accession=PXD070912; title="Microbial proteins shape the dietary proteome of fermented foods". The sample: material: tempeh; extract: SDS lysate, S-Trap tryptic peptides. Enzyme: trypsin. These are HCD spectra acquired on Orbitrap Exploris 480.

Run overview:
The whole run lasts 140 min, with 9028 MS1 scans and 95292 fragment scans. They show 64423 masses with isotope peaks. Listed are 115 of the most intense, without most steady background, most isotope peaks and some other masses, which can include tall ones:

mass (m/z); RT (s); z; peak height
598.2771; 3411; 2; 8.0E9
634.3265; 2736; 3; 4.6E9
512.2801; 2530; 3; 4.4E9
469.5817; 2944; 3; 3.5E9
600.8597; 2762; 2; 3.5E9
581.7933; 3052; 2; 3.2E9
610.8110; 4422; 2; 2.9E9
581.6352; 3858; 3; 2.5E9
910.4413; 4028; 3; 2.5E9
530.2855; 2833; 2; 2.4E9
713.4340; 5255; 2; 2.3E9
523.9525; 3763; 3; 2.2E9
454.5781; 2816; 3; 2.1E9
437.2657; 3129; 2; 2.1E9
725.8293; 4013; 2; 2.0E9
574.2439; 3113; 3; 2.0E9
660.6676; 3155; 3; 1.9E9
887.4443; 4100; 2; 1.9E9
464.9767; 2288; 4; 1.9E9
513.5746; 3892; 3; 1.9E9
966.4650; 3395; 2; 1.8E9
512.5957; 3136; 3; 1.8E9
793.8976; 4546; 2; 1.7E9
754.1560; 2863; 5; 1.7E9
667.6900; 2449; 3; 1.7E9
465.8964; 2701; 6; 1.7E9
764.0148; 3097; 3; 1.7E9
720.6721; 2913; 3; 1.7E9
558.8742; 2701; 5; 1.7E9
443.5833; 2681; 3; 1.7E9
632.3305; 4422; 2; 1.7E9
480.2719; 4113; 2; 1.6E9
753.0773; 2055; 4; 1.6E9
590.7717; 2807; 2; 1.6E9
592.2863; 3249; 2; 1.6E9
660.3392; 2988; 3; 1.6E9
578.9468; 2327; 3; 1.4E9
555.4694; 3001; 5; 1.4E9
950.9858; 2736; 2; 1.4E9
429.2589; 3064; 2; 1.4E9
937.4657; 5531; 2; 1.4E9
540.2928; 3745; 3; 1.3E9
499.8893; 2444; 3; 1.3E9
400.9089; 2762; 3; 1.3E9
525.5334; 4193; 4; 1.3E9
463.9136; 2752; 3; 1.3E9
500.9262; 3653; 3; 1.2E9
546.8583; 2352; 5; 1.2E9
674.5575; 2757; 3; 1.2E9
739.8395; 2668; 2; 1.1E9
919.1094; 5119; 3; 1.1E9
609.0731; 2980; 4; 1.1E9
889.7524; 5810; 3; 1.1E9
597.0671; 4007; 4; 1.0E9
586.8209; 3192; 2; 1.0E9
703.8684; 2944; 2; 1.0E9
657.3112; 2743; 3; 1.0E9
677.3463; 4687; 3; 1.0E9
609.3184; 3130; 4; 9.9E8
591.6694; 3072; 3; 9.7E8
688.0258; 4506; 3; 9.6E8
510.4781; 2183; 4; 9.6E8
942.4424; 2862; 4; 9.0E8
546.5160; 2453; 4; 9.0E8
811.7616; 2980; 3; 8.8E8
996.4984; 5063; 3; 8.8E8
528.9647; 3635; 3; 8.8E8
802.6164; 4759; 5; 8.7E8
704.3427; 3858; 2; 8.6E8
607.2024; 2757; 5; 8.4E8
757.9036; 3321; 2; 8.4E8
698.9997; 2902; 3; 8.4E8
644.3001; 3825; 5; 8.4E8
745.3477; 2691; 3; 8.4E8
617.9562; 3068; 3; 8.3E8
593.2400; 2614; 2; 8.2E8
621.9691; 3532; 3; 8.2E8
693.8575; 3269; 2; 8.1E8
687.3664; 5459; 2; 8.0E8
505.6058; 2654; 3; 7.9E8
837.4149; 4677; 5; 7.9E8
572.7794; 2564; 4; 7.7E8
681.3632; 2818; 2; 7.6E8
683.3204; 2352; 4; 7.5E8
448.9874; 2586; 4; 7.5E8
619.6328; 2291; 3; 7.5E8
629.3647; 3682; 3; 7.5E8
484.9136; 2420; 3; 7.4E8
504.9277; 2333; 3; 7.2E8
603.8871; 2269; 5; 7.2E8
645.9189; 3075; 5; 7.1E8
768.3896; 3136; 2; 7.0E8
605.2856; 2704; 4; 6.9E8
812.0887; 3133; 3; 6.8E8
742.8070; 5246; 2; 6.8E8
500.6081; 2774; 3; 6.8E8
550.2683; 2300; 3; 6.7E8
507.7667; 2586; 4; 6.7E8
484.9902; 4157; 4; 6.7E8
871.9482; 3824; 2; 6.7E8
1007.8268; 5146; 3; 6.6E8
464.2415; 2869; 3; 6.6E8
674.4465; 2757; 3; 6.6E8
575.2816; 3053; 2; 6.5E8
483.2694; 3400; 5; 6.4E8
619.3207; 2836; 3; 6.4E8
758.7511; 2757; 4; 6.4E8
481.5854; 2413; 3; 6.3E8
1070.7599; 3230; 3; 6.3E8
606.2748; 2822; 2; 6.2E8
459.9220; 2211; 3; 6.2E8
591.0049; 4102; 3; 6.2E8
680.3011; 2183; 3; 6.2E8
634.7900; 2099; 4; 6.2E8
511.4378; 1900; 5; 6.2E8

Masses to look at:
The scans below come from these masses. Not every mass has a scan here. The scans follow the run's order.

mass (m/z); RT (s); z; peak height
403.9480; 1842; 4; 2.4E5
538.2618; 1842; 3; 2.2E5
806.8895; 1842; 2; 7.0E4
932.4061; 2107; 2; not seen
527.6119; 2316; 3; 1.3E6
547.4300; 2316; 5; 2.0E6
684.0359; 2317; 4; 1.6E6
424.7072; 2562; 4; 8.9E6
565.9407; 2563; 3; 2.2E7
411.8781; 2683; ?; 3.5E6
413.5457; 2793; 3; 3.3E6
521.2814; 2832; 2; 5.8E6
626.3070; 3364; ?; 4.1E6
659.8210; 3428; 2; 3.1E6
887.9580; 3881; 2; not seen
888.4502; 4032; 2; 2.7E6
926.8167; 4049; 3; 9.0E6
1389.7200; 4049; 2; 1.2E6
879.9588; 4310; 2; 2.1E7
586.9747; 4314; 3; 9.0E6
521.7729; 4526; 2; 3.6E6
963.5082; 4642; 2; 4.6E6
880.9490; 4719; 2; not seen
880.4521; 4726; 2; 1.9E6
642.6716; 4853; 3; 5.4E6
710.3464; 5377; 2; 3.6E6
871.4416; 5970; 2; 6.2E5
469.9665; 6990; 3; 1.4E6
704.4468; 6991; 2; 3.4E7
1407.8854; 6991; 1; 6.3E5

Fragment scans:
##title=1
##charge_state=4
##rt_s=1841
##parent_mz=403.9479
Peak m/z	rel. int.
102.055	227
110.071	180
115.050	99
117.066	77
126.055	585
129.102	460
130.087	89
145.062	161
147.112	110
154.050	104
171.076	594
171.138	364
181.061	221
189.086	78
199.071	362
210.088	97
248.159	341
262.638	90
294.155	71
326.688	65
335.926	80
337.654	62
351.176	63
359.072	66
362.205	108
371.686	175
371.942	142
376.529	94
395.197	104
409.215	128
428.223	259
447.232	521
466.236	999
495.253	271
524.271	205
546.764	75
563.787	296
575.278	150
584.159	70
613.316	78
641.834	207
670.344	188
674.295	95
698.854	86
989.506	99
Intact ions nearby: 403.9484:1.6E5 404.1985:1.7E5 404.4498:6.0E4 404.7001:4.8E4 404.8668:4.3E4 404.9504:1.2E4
Best candidate: ESGGGVHHEAKFETK
P(correct): 99%
What each peak is: y1 147.112, y2 248.159, y4 524.271, y4^2 262.638, y5^2 326.688, y6^2 362.205, y8 989.506, y8^2 495.253, y9^2 563.787, y10^2 613.316, y10^3 409.215, y11^2 641.834, y11^3 428.223, y12^2 670.344, y12^3 447.232, y13^2 698.854, y13^3 466.236, y14^4 371.686, y1-18 129.102, y1-17 130.087, b2-18 199.071, b13-18^2 674.295, a1 102.055, a2 189.086, internal-GG 115.050, internal-SG-28 117.066, internal-SG 145.062, internal-GVH 294.155, internal-GGVH 351.176, immonium H 110.071

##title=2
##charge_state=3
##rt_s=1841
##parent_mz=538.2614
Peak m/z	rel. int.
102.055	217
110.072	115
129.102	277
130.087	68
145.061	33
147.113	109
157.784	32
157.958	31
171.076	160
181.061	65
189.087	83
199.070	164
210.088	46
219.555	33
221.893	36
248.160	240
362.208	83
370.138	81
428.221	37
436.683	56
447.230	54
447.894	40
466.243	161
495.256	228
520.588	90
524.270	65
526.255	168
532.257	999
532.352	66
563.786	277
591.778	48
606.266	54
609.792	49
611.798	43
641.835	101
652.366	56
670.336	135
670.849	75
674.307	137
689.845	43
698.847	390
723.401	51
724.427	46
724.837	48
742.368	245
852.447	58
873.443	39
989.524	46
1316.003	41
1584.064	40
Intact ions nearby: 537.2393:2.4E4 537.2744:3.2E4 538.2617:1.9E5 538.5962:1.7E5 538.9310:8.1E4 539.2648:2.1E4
The same neutral mass as scan 1, in a different charge state and at about the same time. Recurring here: scan 1's y4, y6^2, y8^2, y9^2, y11^2, y12^2, y12^3 and y13^2.
Best candidate: ESGGGVHHEAKFETK
P(correct): 99%
What each peak is: y1 147.113, y2 248.160, y4 524.270, y5 652.366, y6 723.401, y6^2 362.208, y7 852.447, y8^2 495.256, y9^2 563.786, y11^2 641.835, y12^2 670.336, y12^3 447.230, y13^2 698.847, y14^2 742.368, y1-18 129.102, y1-17 130.087, y13-18^2 689.845, b2-18 199.070, b5-18 370.138, b7-18 606.266, b9-18^2 436.683, b12-18^2 609.792, b13-18^2 674.307, b14-18^2 724.837, a1 102.055, a2 189.087, parent-18^3 532.257, internal-SG 145.061, internal-HEAK 466.243, immonium H 110.072

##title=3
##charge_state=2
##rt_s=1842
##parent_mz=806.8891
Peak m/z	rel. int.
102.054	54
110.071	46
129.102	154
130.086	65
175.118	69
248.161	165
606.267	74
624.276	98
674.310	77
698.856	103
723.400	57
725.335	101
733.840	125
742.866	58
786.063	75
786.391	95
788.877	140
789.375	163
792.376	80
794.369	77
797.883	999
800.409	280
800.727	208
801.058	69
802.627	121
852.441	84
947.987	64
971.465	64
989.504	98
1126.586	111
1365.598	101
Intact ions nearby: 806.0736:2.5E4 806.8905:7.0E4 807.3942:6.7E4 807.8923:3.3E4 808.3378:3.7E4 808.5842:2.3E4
The same neutral mass as scan 1, at another charge and at about the same time. Recurring here: scan 1's y2, y8 and y13^2.
Best candidate: ESGGGVHHEAKFETK
P(correct): 99%
What each peak is: y2 248.161, y6 723.400, y7 852.441, y8 989.504, y9 1126.586, y13^2 698.856, b7 624.276, b13 1365.598, b14^2 733.840, y1-18 129.102, y1-17 130.086, b7-18 606.267, b13-18^2 674.310, b14-17^2 725.335, a1 102.054, parent-18^2 797.883, immonium H 110.071

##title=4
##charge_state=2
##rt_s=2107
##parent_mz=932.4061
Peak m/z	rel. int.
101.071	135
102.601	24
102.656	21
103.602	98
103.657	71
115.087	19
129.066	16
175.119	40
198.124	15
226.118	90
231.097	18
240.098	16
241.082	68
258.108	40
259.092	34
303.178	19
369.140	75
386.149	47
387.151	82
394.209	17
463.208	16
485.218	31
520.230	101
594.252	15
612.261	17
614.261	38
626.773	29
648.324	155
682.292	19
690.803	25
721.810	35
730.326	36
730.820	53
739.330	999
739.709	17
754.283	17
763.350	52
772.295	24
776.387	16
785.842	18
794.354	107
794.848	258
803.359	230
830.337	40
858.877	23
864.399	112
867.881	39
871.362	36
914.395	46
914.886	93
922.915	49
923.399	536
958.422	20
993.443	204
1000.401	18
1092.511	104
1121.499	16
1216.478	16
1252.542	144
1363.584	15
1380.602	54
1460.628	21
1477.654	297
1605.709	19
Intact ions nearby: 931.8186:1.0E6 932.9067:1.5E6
Best candidate: EEQPQC(+57.02)VETDKGC(+57.02)QR
P(correct): 99%
What each peak is: y1 175.119, y2 303.178, y3 463.208, y4 520.230, y5 648.324, y6 763.350, y7 864.399, y8 993.443, y9 1092.511, y10 1252.542, y10^2 626.773, y11 1380.602, y11^2 690.803, y12 1477.654, y12^2 739.330, y13 1605.709, y13^2 803.359, y14^2 867.881, b2 259.092, b3 387.151, b5 612.261, b6 772.295, b7 871.362, b8 1000.401, b10 1216.478, y11-17 1363.584, y11-17^2 682.292, y12-17 1460.628, y12-18^2 730.326, y12-17^2 730.820, y13-18^2 794.354, y13-17^2 794.848, y14-18^2 858.877, b2-18 241.082, b3-18 369.140, b5-18 594.252, b6-18 754.283, a2 231.097, parent-18^2 923.399, internal-QP-28 198.124, internal-QP 226.118, internal-EQ-18 240.098, internal-EQ 258.108, internal-PQC(+57.02) 386.149, internal-PQC(+57.02)V 485.218, internal-PQC(+57.02)VE 614.261, immonium Q 101.071

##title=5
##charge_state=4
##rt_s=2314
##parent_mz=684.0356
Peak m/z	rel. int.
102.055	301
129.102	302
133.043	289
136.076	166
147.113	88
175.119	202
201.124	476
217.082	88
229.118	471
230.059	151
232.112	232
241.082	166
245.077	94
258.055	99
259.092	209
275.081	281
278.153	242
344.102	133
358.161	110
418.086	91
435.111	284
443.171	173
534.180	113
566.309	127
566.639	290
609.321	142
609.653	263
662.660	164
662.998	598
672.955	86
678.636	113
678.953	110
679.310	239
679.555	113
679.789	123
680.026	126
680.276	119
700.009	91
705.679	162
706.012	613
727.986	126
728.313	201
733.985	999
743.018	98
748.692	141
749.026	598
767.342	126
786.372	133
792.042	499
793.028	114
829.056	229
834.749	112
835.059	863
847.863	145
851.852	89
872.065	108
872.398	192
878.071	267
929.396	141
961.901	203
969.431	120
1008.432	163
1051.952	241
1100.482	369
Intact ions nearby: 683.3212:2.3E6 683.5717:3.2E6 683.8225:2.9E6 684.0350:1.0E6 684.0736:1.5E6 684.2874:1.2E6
Best candidate: C(+57.02)NC(+57.02)VPSGTYGNKHEC(+57.02)PC(+57.02)YRDMK
P(correct): 90%
What each peak is: y1 147.113, y2 278.153, y7 969.431, y13^2 847.863, y14^2 929.396, y16^2 1008.432, y17^2 1051.952, y18^2 1100.482, y18^3 733.985, b2 275.081, b3 435.111, b4 534.180, y1-18 129.102, b2-17 258.055, b3-17 418.086, a1 133.043, immonium E 102.055, immonium Y 136.076

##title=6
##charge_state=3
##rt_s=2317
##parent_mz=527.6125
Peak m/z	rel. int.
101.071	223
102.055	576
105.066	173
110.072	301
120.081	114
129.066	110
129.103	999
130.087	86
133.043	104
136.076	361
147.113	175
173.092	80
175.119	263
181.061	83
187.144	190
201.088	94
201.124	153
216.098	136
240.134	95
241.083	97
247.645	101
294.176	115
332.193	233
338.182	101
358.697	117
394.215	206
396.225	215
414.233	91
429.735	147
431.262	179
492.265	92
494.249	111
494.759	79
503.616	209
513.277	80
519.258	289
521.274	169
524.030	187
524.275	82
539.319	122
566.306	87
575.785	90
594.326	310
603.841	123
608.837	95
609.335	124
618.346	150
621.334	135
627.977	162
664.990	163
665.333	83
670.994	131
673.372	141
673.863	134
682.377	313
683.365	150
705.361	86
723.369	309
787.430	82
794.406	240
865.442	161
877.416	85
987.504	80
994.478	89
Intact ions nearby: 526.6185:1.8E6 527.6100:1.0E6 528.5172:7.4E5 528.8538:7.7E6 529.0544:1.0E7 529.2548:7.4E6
Best candidate: KHHLAEAAEYVGQK
P(correct): 99%
What each peak is: y1 147.113, y3 332.193, y4 431.262, y5 594.326, y6 723.369, y7 794.406, y8 865.442, y9 994.478, b5^2 294.176, b6^2 358.697, b7 787.430, b7^2 394.215, b8^2 429.735, b9 987.504, b10^2 575.785, y1-18 129.103, y1-17 130.087, y4-17 414.233, y6-18 705.361, immonium Q 101.071, immonium E 102.055, immonium H 110.072, immonium Y 136.076

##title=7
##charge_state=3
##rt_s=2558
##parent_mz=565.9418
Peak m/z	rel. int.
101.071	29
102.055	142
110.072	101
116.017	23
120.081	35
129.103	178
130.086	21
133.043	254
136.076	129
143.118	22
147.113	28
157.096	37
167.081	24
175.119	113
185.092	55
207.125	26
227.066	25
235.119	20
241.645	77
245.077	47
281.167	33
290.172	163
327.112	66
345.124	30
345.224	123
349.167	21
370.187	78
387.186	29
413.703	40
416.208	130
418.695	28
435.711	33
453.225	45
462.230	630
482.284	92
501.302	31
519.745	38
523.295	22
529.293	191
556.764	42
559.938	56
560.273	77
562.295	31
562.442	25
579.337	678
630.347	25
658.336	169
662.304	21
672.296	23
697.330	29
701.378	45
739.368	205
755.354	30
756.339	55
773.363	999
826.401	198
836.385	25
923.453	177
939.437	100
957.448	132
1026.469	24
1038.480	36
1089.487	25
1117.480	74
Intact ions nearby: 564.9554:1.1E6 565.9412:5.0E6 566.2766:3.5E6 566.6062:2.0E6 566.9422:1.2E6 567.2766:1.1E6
Best candidate: RGMAIEDPSC(+57.02)PHGIR
P(correct): 99%
What each peak is: y1 175.119, y3 345.224, y4 482.284, y4^2 241.645, y5 579.337, y5^2 290.172, y6 739.368, y6^2 370.187, y7 826.401, y7^2 413.703, y8 923.453, y8^2 462.230, y9 1038.480, y9^2 519.745, b4 416.208, b5 529.293, b6 658.336, b7 773.363, b7^2 387.186, b8^2 435.711, b9 957.448, b10 1117.480, y8-18^2 453.225, b7-18 755.354, b7-17 756.339, b9-18 939.437, a10 1089.487, parent-18^3 559.938, internal-PS-28 157.096, internal-PS-18 167.081, internal-PS 185.092, internal-PH-28 207.125, internal-ED-18 227.066, internal-PH 235.119, internal-ED 245.077, internal-PSC(+57.02)-18 327.112, internal-PSC(+57.02) 345.124, immonium E 102.055, immonium H 110.072, immonium C(cam) 133.043, parent-18^3+i 560.273

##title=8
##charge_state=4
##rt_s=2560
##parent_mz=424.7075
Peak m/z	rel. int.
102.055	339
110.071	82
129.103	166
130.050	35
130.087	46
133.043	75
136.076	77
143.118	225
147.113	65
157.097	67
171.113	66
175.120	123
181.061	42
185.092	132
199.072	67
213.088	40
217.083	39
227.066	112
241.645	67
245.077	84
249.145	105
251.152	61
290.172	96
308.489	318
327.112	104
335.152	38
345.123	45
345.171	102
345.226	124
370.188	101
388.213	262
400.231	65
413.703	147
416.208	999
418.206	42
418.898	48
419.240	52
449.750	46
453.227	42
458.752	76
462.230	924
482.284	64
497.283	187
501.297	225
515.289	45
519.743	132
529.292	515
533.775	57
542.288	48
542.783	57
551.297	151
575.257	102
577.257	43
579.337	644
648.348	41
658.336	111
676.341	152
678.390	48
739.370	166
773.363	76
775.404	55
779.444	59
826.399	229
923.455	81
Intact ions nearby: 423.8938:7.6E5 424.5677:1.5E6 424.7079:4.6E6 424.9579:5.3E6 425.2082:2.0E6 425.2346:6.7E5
Same neutral mass as scan 7, at another charge and at about the same time. The peaks in common include scan 7's y5^2, y6, y6^2, y7, y7^2, y8, y8^2 and y9^2.
Best candidate: RGMAIEDPSC(+57.02)PHGIR
P(correct): 99%
What each peak is: y1 175.120, y3 345.226, y4 482.284, y4^2 241.645, y5 579.337, y5^2 290.172, y6 739.370, y6^2 370.188, y7 826.399, y7^2 413.703, y8 923.455, y8^2 462.230, y8^3 308.489, y9^2 519.743, b3 345.171, b4 416.208, b5 529.292, b6 658.336, b7 773.363, y8-18^2 453.227, y10-18^2 575.257, a4 388.213, a5 501.297, internal-GI-28 143.118, internal-PS-28 157.097, internal-GI 171.113, internal-PS 185.092, internal-DP 213.088, internal-ED-28 217.083, internal-ED-18 227.066, internal-ED 245.077, internal-PSC(+57.02)-18 327.112, internal-PSC(+57.02) 345.123, immonium E 102.055, immonium H 110.071, immonium C(cam) 133.043

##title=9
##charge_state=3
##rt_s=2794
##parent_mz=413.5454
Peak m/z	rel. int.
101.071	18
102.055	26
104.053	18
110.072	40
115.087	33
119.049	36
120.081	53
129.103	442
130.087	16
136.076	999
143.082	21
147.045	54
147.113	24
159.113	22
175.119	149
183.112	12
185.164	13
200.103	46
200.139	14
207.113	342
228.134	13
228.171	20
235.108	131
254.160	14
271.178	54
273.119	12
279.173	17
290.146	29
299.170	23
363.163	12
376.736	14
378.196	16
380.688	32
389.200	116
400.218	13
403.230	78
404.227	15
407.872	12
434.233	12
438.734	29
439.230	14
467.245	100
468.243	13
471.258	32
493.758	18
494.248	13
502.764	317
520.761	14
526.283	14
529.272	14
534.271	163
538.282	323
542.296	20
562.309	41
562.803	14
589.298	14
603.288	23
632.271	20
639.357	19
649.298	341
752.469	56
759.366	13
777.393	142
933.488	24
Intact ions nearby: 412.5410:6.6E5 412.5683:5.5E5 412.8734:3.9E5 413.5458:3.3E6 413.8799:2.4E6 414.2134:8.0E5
Best candidate: YAAGVKDMLDR
P(correct): 99%
What each peak is: y1 175.119, y2 290.146, y3 403.230, y4 534.271, y5 649.298, y6 777.393, y6^2 389.200, y7^2 438.734, y8 933.488, y8^2 467.245, y9^2 502.764, y10^2 538.282, b2 235.108, b4 363.163, y2-17 273.119, y5-17 632.271, y6-17^2 380.688, y9-18^2 493.758, y9-17^2 494.248, y10-18^2 529.272, a2 207.113, parent-17^3 407.872, internal-AA-28 115.087, internal-AA 143.082, internal-AAG 200.103, internal-AGV 228.134, internal-VK 228.171, internal-AAGV 299.170, internal-GVKD 400.218, immonium M 104.053, immonium Y 136.076

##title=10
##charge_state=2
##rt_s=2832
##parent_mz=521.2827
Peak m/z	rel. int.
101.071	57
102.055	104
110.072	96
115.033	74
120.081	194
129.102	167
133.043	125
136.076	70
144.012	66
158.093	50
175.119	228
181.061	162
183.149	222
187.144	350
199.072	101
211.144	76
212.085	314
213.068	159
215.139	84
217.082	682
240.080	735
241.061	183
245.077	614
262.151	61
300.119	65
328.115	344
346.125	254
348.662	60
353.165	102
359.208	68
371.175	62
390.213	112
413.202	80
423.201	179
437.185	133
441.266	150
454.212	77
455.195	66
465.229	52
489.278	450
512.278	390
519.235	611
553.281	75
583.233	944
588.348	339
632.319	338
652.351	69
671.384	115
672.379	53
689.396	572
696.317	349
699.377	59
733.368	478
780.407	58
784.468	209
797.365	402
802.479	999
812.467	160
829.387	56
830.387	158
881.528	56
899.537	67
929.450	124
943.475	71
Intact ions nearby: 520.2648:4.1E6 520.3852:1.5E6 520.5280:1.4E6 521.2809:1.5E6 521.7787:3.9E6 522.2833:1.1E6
Best candidate: unassigned

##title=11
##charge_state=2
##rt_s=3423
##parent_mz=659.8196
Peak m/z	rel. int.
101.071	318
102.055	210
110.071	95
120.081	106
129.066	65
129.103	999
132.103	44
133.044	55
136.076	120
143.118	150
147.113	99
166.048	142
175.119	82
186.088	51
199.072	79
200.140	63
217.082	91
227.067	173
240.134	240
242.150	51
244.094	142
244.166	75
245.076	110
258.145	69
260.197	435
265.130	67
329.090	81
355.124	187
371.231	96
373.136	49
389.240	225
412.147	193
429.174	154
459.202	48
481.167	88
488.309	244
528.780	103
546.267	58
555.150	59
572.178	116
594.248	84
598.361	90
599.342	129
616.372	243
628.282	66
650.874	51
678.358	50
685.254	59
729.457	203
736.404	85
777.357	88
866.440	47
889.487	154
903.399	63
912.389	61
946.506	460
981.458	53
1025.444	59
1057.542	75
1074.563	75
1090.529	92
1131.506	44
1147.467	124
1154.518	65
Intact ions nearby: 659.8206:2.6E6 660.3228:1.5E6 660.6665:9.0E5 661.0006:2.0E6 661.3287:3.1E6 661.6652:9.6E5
Best candidate: EDQGC(+57.02)IQVEKL
P(correct): 99%
What each peak is: y1 132.103, y2 260.197, y3 389.240, y4 488.309, y5 616.372, y6 729.457, y7 889.487, y8 946.506, y9 1074.563, b2 245.076, b3 373.136, y3-18 371.231, y5-18 598.361, y5-17 599.342, y9-17 1057.542, y9-18^2 528.780, b2-18 227.067, b3-18 355.124, b4-18 412.147, b5-18 572.178, b6-18 685.254, b8-18 912.389, a1 102.055, a2 217.082, internal-QG 186.088, internal-EK-18 240.134, internal-IQ 242.150, internal-DQ 244.094, internal-EK 258.145, internal-QGC(+57.02)I 459.202, immonium Q 101.071, immonium C(cam) 133.044

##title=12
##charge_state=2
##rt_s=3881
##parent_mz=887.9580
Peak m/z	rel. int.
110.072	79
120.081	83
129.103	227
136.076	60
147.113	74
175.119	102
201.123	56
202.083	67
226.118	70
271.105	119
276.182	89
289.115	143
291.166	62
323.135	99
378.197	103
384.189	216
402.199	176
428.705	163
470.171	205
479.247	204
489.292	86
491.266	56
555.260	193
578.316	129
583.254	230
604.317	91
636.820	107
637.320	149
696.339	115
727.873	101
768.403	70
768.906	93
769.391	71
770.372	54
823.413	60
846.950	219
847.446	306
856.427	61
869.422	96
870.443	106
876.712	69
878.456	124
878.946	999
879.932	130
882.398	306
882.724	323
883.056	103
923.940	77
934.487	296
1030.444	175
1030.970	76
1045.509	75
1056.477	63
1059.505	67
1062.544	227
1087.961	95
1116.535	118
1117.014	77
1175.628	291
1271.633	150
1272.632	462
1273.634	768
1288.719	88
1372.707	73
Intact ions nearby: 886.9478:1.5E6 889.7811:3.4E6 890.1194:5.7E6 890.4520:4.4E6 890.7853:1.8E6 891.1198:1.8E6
Best candidate: QPNM(+15.99)ILQGDAIVTSSGK
P(correct): 99%
What each peak is: y1 147.113, y3 291.166, y4 378.197, y5 479.247, y6 578.316, y10 934.487, y11 1062.544, y12 1175.628, y13 1288.719, b2 226.118, y1-18 129.103, y11-17 1045.509, b3-17 323.135, b4-17 470.171, b5-17 583.254, b6-17 696.339, b7-18 823.413, parent-18^2 878.946
Probable co-eluting peptide: SNSLVPYELHEVADAK (2+), giving b2 202.083, b3 289.115, b4 402.199, y7 769.391, y11 1271.633

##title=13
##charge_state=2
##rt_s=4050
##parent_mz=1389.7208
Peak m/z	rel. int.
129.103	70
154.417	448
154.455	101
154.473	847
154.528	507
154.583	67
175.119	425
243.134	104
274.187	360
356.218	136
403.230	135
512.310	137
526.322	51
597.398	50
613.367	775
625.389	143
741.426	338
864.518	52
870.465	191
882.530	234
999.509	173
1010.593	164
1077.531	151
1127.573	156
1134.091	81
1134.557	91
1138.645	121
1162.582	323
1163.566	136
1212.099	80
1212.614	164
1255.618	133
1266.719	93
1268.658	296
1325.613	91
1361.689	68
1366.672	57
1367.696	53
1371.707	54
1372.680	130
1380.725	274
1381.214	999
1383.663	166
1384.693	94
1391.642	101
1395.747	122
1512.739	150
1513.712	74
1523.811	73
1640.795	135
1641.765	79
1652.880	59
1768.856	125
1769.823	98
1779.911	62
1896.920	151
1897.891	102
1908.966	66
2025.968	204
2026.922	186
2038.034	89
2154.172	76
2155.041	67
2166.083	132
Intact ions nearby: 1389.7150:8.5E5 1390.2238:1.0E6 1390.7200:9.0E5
Best candidate: IELVGLKEQQQEQQQEEQPLEVR
P(correct): 99%
What each peak is: y1 175.119, y2 274.187, y3 403.230, y5 613.367, y6 741.426, y7 870.465, y8 999.509, y9 1127.573, y10 1255.618, y11 1383.663, y12 1512.739, y13 1640.795, y14 1768.856, y15 1896.920, y16 2025.968, y17^2 1077.531, y19^2 1162.582, y20^2 1212.099, y21^2 1268.658, b2 243.134, b3 356.218, b5 512.310, b6 625.389, b8 882.530, b9 1010.593, b10 1138.645, b11 1266.719, b12 1395.747, b13 1523.811, b15 1779.911, b16 1908.966, b17 2038.034, b18 2166.083, y11-17 1366.672, b8-18 864.518, a6 597.398, parent-18^2 1380.725, parent-17^2 1381.214

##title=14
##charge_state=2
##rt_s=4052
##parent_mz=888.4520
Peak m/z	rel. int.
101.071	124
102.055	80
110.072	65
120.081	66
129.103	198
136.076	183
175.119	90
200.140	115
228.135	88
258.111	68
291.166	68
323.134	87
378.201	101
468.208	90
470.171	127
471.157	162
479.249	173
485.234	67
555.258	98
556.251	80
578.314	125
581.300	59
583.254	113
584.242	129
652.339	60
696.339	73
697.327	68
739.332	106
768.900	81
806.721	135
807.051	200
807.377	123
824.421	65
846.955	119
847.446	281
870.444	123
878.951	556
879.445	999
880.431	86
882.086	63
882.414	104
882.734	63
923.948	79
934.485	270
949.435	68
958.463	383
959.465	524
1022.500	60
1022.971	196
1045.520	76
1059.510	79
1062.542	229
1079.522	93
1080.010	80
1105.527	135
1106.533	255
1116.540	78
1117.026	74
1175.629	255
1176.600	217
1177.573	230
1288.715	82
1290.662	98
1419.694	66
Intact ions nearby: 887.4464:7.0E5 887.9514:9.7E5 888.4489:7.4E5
Compared with scan 12, the neutral mass is about 0.99 Da heavier. Shared peaks include scan 12's y3, y4, y5, y6, y10, y11, y12 and y13.
Best candidate: QPN(+0.98)M(+15.99)ILQGDAIVTSSGK
P(correct): 95%
What each peak is: y3 291.166, y4 378.201, y5 479.249, y6 578.314, y10 934.485, y11 1062.542, y12 1175.629, y13 1288.715, y16^2 824.421, y1-18 129.103, y11-17 1045.520, b3-18 323.134, b4-18 470.171, b4-17 471.157, b5-18 583.254, b5-17 584.242, b6-18 696.339, b6-17 697.327, b8-17 882.414, a1 101.071, parent-18^2 879.445

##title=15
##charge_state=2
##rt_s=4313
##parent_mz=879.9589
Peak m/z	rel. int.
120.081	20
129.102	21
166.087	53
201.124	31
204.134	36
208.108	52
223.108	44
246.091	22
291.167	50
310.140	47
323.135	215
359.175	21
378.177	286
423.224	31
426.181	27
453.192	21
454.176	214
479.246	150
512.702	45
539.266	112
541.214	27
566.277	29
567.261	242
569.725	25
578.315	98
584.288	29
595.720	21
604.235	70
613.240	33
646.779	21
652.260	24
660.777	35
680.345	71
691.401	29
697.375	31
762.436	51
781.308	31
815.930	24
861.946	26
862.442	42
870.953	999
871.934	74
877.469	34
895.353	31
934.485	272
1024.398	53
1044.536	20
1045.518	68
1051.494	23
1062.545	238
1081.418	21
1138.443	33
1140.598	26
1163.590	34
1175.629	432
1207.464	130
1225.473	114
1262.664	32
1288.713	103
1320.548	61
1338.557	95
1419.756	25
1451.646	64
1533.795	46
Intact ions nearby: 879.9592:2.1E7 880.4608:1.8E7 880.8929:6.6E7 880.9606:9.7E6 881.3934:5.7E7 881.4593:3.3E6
Compared with scan 12, the neutral mass is about 16.00 Da lighter. The peaks in common include scan 12's y3, y5, y6, y10, y11, y12 and y13.
Best candidate: QPNMILQGDAIVTSSGK
P(correct): 99%
What each peak is: y2 204.134, y3 291.167, y5 479.246, y6 578.315, y7 691.401, y8 762.436, y9 877.469, y10 934.485, y11 1062.545, y12 1175.629, y13 1288.713, y14 1419.756, y15 1533.795, y16^2 815.930, b5 584.288, b6 697.375, y1-18 129.102, y11-18 1044.536, y11-17 1045.518, b2-18 208.108, b3-17 323.135, b4-18 453.192, b4-17 454.176, b5-18 566.277, b5-17 567.261, b6-17 680.345, b10-17 1051.494, b11-18 1163.590, b12-18 1262.664, parent-18^2 870.953, internal-VT 201.124, internal-NM 246.091, internal-NMI 359.175

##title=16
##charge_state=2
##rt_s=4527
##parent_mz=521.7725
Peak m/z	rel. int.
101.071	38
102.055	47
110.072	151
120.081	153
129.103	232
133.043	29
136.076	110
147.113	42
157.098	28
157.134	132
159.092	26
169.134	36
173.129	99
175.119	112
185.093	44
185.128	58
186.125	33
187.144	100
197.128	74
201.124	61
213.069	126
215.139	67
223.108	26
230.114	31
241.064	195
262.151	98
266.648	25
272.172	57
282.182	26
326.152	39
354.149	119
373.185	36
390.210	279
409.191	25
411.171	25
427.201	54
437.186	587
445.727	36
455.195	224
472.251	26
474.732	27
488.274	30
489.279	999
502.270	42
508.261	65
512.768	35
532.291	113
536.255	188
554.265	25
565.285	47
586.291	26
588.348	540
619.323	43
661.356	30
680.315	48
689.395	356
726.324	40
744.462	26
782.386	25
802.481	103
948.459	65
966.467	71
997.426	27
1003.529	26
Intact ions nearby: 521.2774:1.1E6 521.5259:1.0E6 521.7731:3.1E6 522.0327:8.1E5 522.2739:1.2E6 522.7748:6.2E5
Best candidate: C(+39.99)PLTVVQSR
P(correct): 75%
Alternatives: something unlisted - 25%
What each peak is: y1 175.119, y2 262.151, y3 390.210, y4 489.279, y5 588.348, y6 689.395, y7 802.481, b2 241.064, b3 354.149, b4 455.195, b5 554.265, y3-17 373.185, y4-17 472.251, b4-18 437.186, b5-18 536.255, a2 213.069, a3 326.152, a4 427.201, parent-18^2 512.768, internal-TV-28 173.129, internal-LT-28 187.144, internal-LT-18 197.128, internal-TV 201.124, internal-LT 215.139, immonium Q 101.071

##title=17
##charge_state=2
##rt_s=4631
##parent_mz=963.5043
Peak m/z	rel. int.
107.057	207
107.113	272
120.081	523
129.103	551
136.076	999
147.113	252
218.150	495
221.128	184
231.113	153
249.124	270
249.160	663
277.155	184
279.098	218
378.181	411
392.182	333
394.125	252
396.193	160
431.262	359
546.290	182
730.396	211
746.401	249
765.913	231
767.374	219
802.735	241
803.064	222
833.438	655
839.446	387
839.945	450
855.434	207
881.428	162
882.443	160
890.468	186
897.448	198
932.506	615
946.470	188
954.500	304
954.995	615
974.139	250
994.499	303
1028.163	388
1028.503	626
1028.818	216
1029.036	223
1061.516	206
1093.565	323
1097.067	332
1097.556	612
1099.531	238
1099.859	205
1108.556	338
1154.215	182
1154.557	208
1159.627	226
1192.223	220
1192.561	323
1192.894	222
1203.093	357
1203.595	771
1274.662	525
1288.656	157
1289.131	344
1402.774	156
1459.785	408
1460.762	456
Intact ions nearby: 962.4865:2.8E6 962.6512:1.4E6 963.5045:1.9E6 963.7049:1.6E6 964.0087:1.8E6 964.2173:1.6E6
Best candidate: FTFAGKDNIVSSLDNVAK
P(correct): 99%
What each peak is: y1 147.113, y2 218.150, y4 431.262, y5 546.290, y7 746.401, y8 833.438, y9 932.506, y11 1159.627, y12 1274.662, y14 1459.785, y14^2 730.396, y15^2 765.913, y16^2 839.446, b2 249.124, b3 396.193, b7 767.374, b9 994.499, b10 1093.565, y1-18 129.103, b2-18 231.113, b3-18 378.181, a2 221.128, parent-18^2 954.500, parent-17^2 954.995, immonium F 120.081, y16^2+i 839.945

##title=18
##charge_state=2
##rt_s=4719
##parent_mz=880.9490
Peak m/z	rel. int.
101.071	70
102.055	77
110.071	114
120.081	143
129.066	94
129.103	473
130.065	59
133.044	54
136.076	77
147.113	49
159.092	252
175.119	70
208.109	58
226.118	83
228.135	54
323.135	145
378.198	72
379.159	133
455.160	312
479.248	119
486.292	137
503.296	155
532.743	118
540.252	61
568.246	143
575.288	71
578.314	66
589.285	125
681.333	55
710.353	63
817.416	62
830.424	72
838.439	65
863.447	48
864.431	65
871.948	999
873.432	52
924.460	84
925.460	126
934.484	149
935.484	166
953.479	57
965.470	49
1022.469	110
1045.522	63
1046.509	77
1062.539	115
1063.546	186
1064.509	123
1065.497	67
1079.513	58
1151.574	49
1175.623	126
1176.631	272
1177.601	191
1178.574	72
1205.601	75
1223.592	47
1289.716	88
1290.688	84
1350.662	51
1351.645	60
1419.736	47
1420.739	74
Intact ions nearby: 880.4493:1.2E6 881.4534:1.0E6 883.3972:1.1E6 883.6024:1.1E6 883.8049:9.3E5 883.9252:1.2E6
Best candidate: QPN(+0.98)MILQGDAIVTSSGK as its M+1 isotope
P(correct): 70%
Alternatives: QPN(+0.98)MILQ(+0.98)GDAIVTSSGK - 20%
Deamidation and a 13C precursor both add about 1 Da.
What each peak is for the leading candidate: y1 147.113, y4 378.198, y5 479.248, y6 578.314, y10 934.484, y11 1062.539, y12 1175.623, y14 1419.736, b2 226.118, y1-18 129.103, y11-17 1045.522, b2-18 208.109, b3-18 323.135, b4-17 455.160, b5-17 568.246, b6-17 681.333, a1 101.071, y10+i 935.484, y11+i 1063.546, y12+i 1176.631, y14+i 1420.739

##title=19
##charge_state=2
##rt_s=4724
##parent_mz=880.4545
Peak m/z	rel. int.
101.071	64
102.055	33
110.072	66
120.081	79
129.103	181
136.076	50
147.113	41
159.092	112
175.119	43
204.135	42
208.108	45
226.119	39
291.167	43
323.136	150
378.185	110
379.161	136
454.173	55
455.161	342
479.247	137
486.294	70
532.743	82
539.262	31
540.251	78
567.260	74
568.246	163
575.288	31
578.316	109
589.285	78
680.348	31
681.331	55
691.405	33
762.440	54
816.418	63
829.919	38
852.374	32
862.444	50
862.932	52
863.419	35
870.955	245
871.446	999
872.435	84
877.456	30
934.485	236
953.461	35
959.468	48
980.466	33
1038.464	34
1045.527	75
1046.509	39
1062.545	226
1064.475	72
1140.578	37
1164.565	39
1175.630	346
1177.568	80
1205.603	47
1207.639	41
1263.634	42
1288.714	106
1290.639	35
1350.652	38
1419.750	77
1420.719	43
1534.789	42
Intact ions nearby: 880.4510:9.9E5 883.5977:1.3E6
Compared with scan 15, the neutral mass is about 0.99 Da heavier. Shared peaks include that scan's y6, y7, y8, y10, y11, y12, y13 and y14. Moved by the same mass, divided by the ion's charge: scan 15's y15 to 1534.789, y16^2 to 816.418.
Best candidate: QPN(+0.98)MILQGDAIVTSSGK
P(correct): 98%
What each peak is: y1 147.113, y2 204.135, y3 291.167, y5 479.247, y6 578.316, y7 691.405, y8 762.440, y10 934.485, y11 1062.545, y12 1175.630, y13 1288.714, y14 1419.750, y15 1534.789, y16^2 816.418, b2 226.119, y1-18 129.103, y11-17 1045.527, b2-18 208.108, b3-18 323.136, b4-18 454.173, b4-17 455.161, b5-18 567.260, b5-17 568.246, b6-18 680.348, b6-17 681.331, b11-18 1164.565, b12-18 1263.634, a1 101.071, parent-18^2 871.446

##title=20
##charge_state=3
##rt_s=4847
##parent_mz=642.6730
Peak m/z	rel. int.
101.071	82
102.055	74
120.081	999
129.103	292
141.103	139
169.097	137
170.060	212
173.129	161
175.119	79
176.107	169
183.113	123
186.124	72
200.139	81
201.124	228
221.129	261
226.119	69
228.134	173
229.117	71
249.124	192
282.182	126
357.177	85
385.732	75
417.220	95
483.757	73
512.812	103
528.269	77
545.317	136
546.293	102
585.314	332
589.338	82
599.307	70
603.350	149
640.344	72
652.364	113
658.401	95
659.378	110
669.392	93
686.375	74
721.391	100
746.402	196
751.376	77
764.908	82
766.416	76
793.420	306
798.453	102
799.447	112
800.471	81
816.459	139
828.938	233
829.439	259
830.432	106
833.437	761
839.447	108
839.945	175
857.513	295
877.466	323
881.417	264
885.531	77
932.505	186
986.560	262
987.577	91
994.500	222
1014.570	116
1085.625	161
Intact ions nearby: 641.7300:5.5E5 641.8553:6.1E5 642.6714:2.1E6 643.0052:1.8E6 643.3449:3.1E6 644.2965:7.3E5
The same neutral mass as scan 17, in a different charge state, but 4 min later. Shared peaks include scan 17's b2, b9, y5, y7, y8, y9 and y16^2.
Best candidate: FTFAGKDNIVSSLDNVAK
P(correct): 90%
What each peak is: y5 546.293, y6 659.378, y7 746.402, y8 833.437, y8^2 417.220, y9 932.505, y16^2 839.447, b2 249.124, b8 881.417, b9 994.500, y1-18 129.103, y2-18 200.139, y2-17 201.124, y14-18^2 721.391, y16-18^2 830.432, a2 221.129, immonium F 120.081, y16^2+i 839.945
Probable co-eluting peptide: QVKELAFPAGSAQDIENLIKNQR (4+), giving y1 175.119, b2 228.134, y4 545.317, y5 658.401, b6 669.392, b7 816.459, y7 885.531, y8 1014.570

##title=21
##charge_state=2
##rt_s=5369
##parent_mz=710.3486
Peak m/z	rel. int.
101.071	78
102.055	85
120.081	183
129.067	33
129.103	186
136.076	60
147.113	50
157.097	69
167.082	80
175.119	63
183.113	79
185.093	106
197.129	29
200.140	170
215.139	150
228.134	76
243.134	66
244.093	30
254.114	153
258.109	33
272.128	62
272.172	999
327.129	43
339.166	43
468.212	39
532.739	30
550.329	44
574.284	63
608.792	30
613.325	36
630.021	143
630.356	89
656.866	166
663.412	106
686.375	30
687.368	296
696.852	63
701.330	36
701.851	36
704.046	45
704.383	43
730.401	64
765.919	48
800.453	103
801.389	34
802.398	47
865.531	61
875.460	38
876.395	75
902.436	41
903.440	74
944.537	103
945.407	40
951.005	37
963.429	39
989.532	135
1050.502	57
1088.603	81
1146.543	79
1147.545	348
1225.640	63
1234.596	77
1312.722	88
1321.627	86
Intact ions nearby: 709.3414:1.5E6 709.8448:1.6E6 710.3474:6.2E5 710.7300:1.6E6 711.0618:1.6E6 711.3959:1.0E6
Best candidate: unknown

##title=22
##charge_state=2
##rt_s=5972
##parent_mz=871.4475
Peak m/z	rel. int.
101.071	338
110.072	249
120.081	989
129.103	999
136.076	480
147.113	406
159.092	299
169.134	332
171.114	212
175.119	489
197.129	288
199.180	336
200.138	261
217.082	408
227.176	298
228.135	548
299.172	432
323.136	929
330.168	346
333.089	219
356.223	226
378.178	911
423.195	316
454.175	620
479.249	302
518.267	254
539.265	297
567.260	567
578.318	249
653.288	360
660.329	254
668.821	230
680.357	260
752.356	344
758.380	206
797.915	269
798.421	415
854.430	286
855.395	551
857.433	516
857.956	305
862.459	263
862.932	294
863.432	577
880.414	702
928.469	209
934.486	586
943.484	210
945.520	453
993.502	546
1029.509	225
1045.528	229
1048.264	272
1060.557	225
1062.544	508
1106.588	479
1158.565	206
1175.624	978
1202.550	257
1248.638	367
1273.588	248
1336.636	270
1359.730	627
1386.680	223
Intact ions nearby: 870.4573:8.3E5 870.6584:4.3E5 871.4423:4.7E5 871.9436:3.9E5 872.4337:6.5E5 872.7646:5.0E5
Best candidate: QPN(-17.03)MILQGDAIVTSSGK
P(correct): 45%
Alternatives: Q(-17.03)PNMILQGDAIVTSSGK - 20%; something unlisted - 35%
These differ only in where the modification sits.
What each peak is for the leading candidate: y1 147.113, y5 479.249, y6 578.318, y10 934.486, y11 1062.544, y12 1175.624, b3 323.136, b4 454.175, b5 567.260, y1-18 129.103, y11-17 1045.528, y16-18^2 798.421, a1 101.071, a5 539.265, parent-17^2 862.932, internal-LQG 299.172, parent-17^2+i 863.432

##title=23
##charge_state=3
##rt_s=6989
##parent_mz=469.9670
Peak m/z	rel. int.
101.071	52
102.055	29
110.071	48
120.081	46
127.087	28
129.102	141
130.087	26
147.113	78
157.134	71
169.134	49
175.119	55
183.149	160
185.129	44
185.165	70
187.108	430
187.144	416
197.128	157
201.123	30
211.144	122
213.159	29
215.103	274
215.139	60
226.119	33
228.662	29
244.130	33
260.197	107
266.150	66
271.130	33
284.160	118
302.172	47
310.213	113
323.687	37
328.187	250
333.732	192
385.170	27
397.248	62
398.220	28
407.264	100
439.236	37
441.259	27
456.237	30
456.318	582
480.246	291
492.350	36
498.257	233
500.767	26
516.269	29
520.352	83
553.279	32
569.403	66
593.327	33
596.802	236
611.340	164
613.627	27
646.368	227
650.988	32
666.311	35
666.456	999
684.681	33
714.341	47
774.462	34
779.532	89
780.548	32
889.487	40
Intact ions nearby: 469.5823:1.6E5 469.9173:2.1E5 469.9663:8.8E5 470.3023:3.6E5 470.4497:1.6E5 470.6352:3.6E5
Best candidate: DVISTIIPLPVIK
P(correct): 99%
What each peak is: y1 147.113, y2 260.197, y4 456.318, y4^2 228.662, y5 569.403, y6 666.456, y6^2 333.732, b2 215.103, b3 328.187, b5 516.269, y1-18 129.102, y1-17 130.087, b5-18 498.257, b6-18 611.340, a2 187.108, internal-PV-28 169.134, internal-IP-28 183.149, internal-VI-28 185.165, internal-PV 197.128, internal-IS 201.123, internal-IP 211.144, internal-VI 213.159, internal-LPV 310.213, internal-PLPV 407.264, internal-PLPVI 520.352
Probable co-eluting peptide: TISSEDKPFNLR (3+), giving y1 175.119, b2 215.139, b3 302.172, y5 646.368, y6 774.462, y7 889.487

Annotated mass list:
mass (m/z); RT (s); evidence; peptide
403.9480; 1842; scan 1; ESGGGVHHEAKFETK
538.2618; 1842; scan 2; ESGGGVHHEAKFETK
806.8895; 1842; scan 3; ESGGGVHHEAKFETK
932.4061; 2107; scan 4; EEQPQC(+57.02)VETDKGC(+57.02)QR
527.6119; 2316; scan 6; KHHLAEAAEYVGQK
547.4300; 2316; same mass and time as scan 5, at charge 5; C(+57.02)NC(+57.02)VPSGTYGNKHEC(+57.02)PC(+57.02)YRDMK
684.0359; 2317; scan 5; C(+57.02)NC(+57.02)VPSGTYGNKHEC(+57.02)PC(+57.02)YRDMK
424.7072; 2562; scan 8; RGMAIEDPSC(+57.02)PHGIR
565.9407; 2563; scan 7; RGMAIEDPSC(+57.02)PHGIR
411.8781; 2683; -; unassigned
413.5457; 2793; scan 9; YAAGVKDMLDR
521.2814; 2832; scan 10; unassigned
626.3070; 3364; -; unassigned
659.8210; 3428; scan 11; EDQGC(+57.02)IQVEKL
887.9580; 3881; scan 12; QPNM(+15.99)ILQGDAIVTSSGK
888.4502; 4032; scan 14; QPN(+0.98)M(+15.99)ILQGDAIVTSSGK
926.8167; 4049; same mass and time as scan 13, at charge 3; IELVGLKEQQQEQQQEEQPLEVR
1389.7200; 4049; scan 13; IELVGLKEQQQEQQQEEQPLEVR
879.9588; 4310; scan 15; QPNMILQGDAIVTSSGK
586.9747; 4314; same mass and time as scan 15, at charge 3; QPNMILQGDAIVTSSGK
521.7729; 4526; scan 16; C(+39.99)PLTVVQSR (uncertain)
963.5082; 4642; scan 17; FTFAGKDNIVSSLDNVAK
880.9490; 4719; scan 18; QPN(+0.98)MILQGDAIVTSSGK as its M+1 isotope (uncertain)
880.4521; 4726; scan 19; QPN(+0.98)MILQGDAIVTSSGK
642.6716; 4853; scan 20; FTFAGKDNIVSSLDNVAK
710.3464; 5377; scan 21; unassigned
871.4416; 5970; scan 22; QPN(-17.03)MILQGDAIVTSSGK (only a guess)
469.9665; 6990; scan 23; DVISTIIPLPVIK
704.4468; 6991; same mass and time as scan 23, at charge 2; DVISTIIPLPVIK
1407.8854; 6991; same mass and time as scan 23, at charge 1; DVISTIIPLPVIK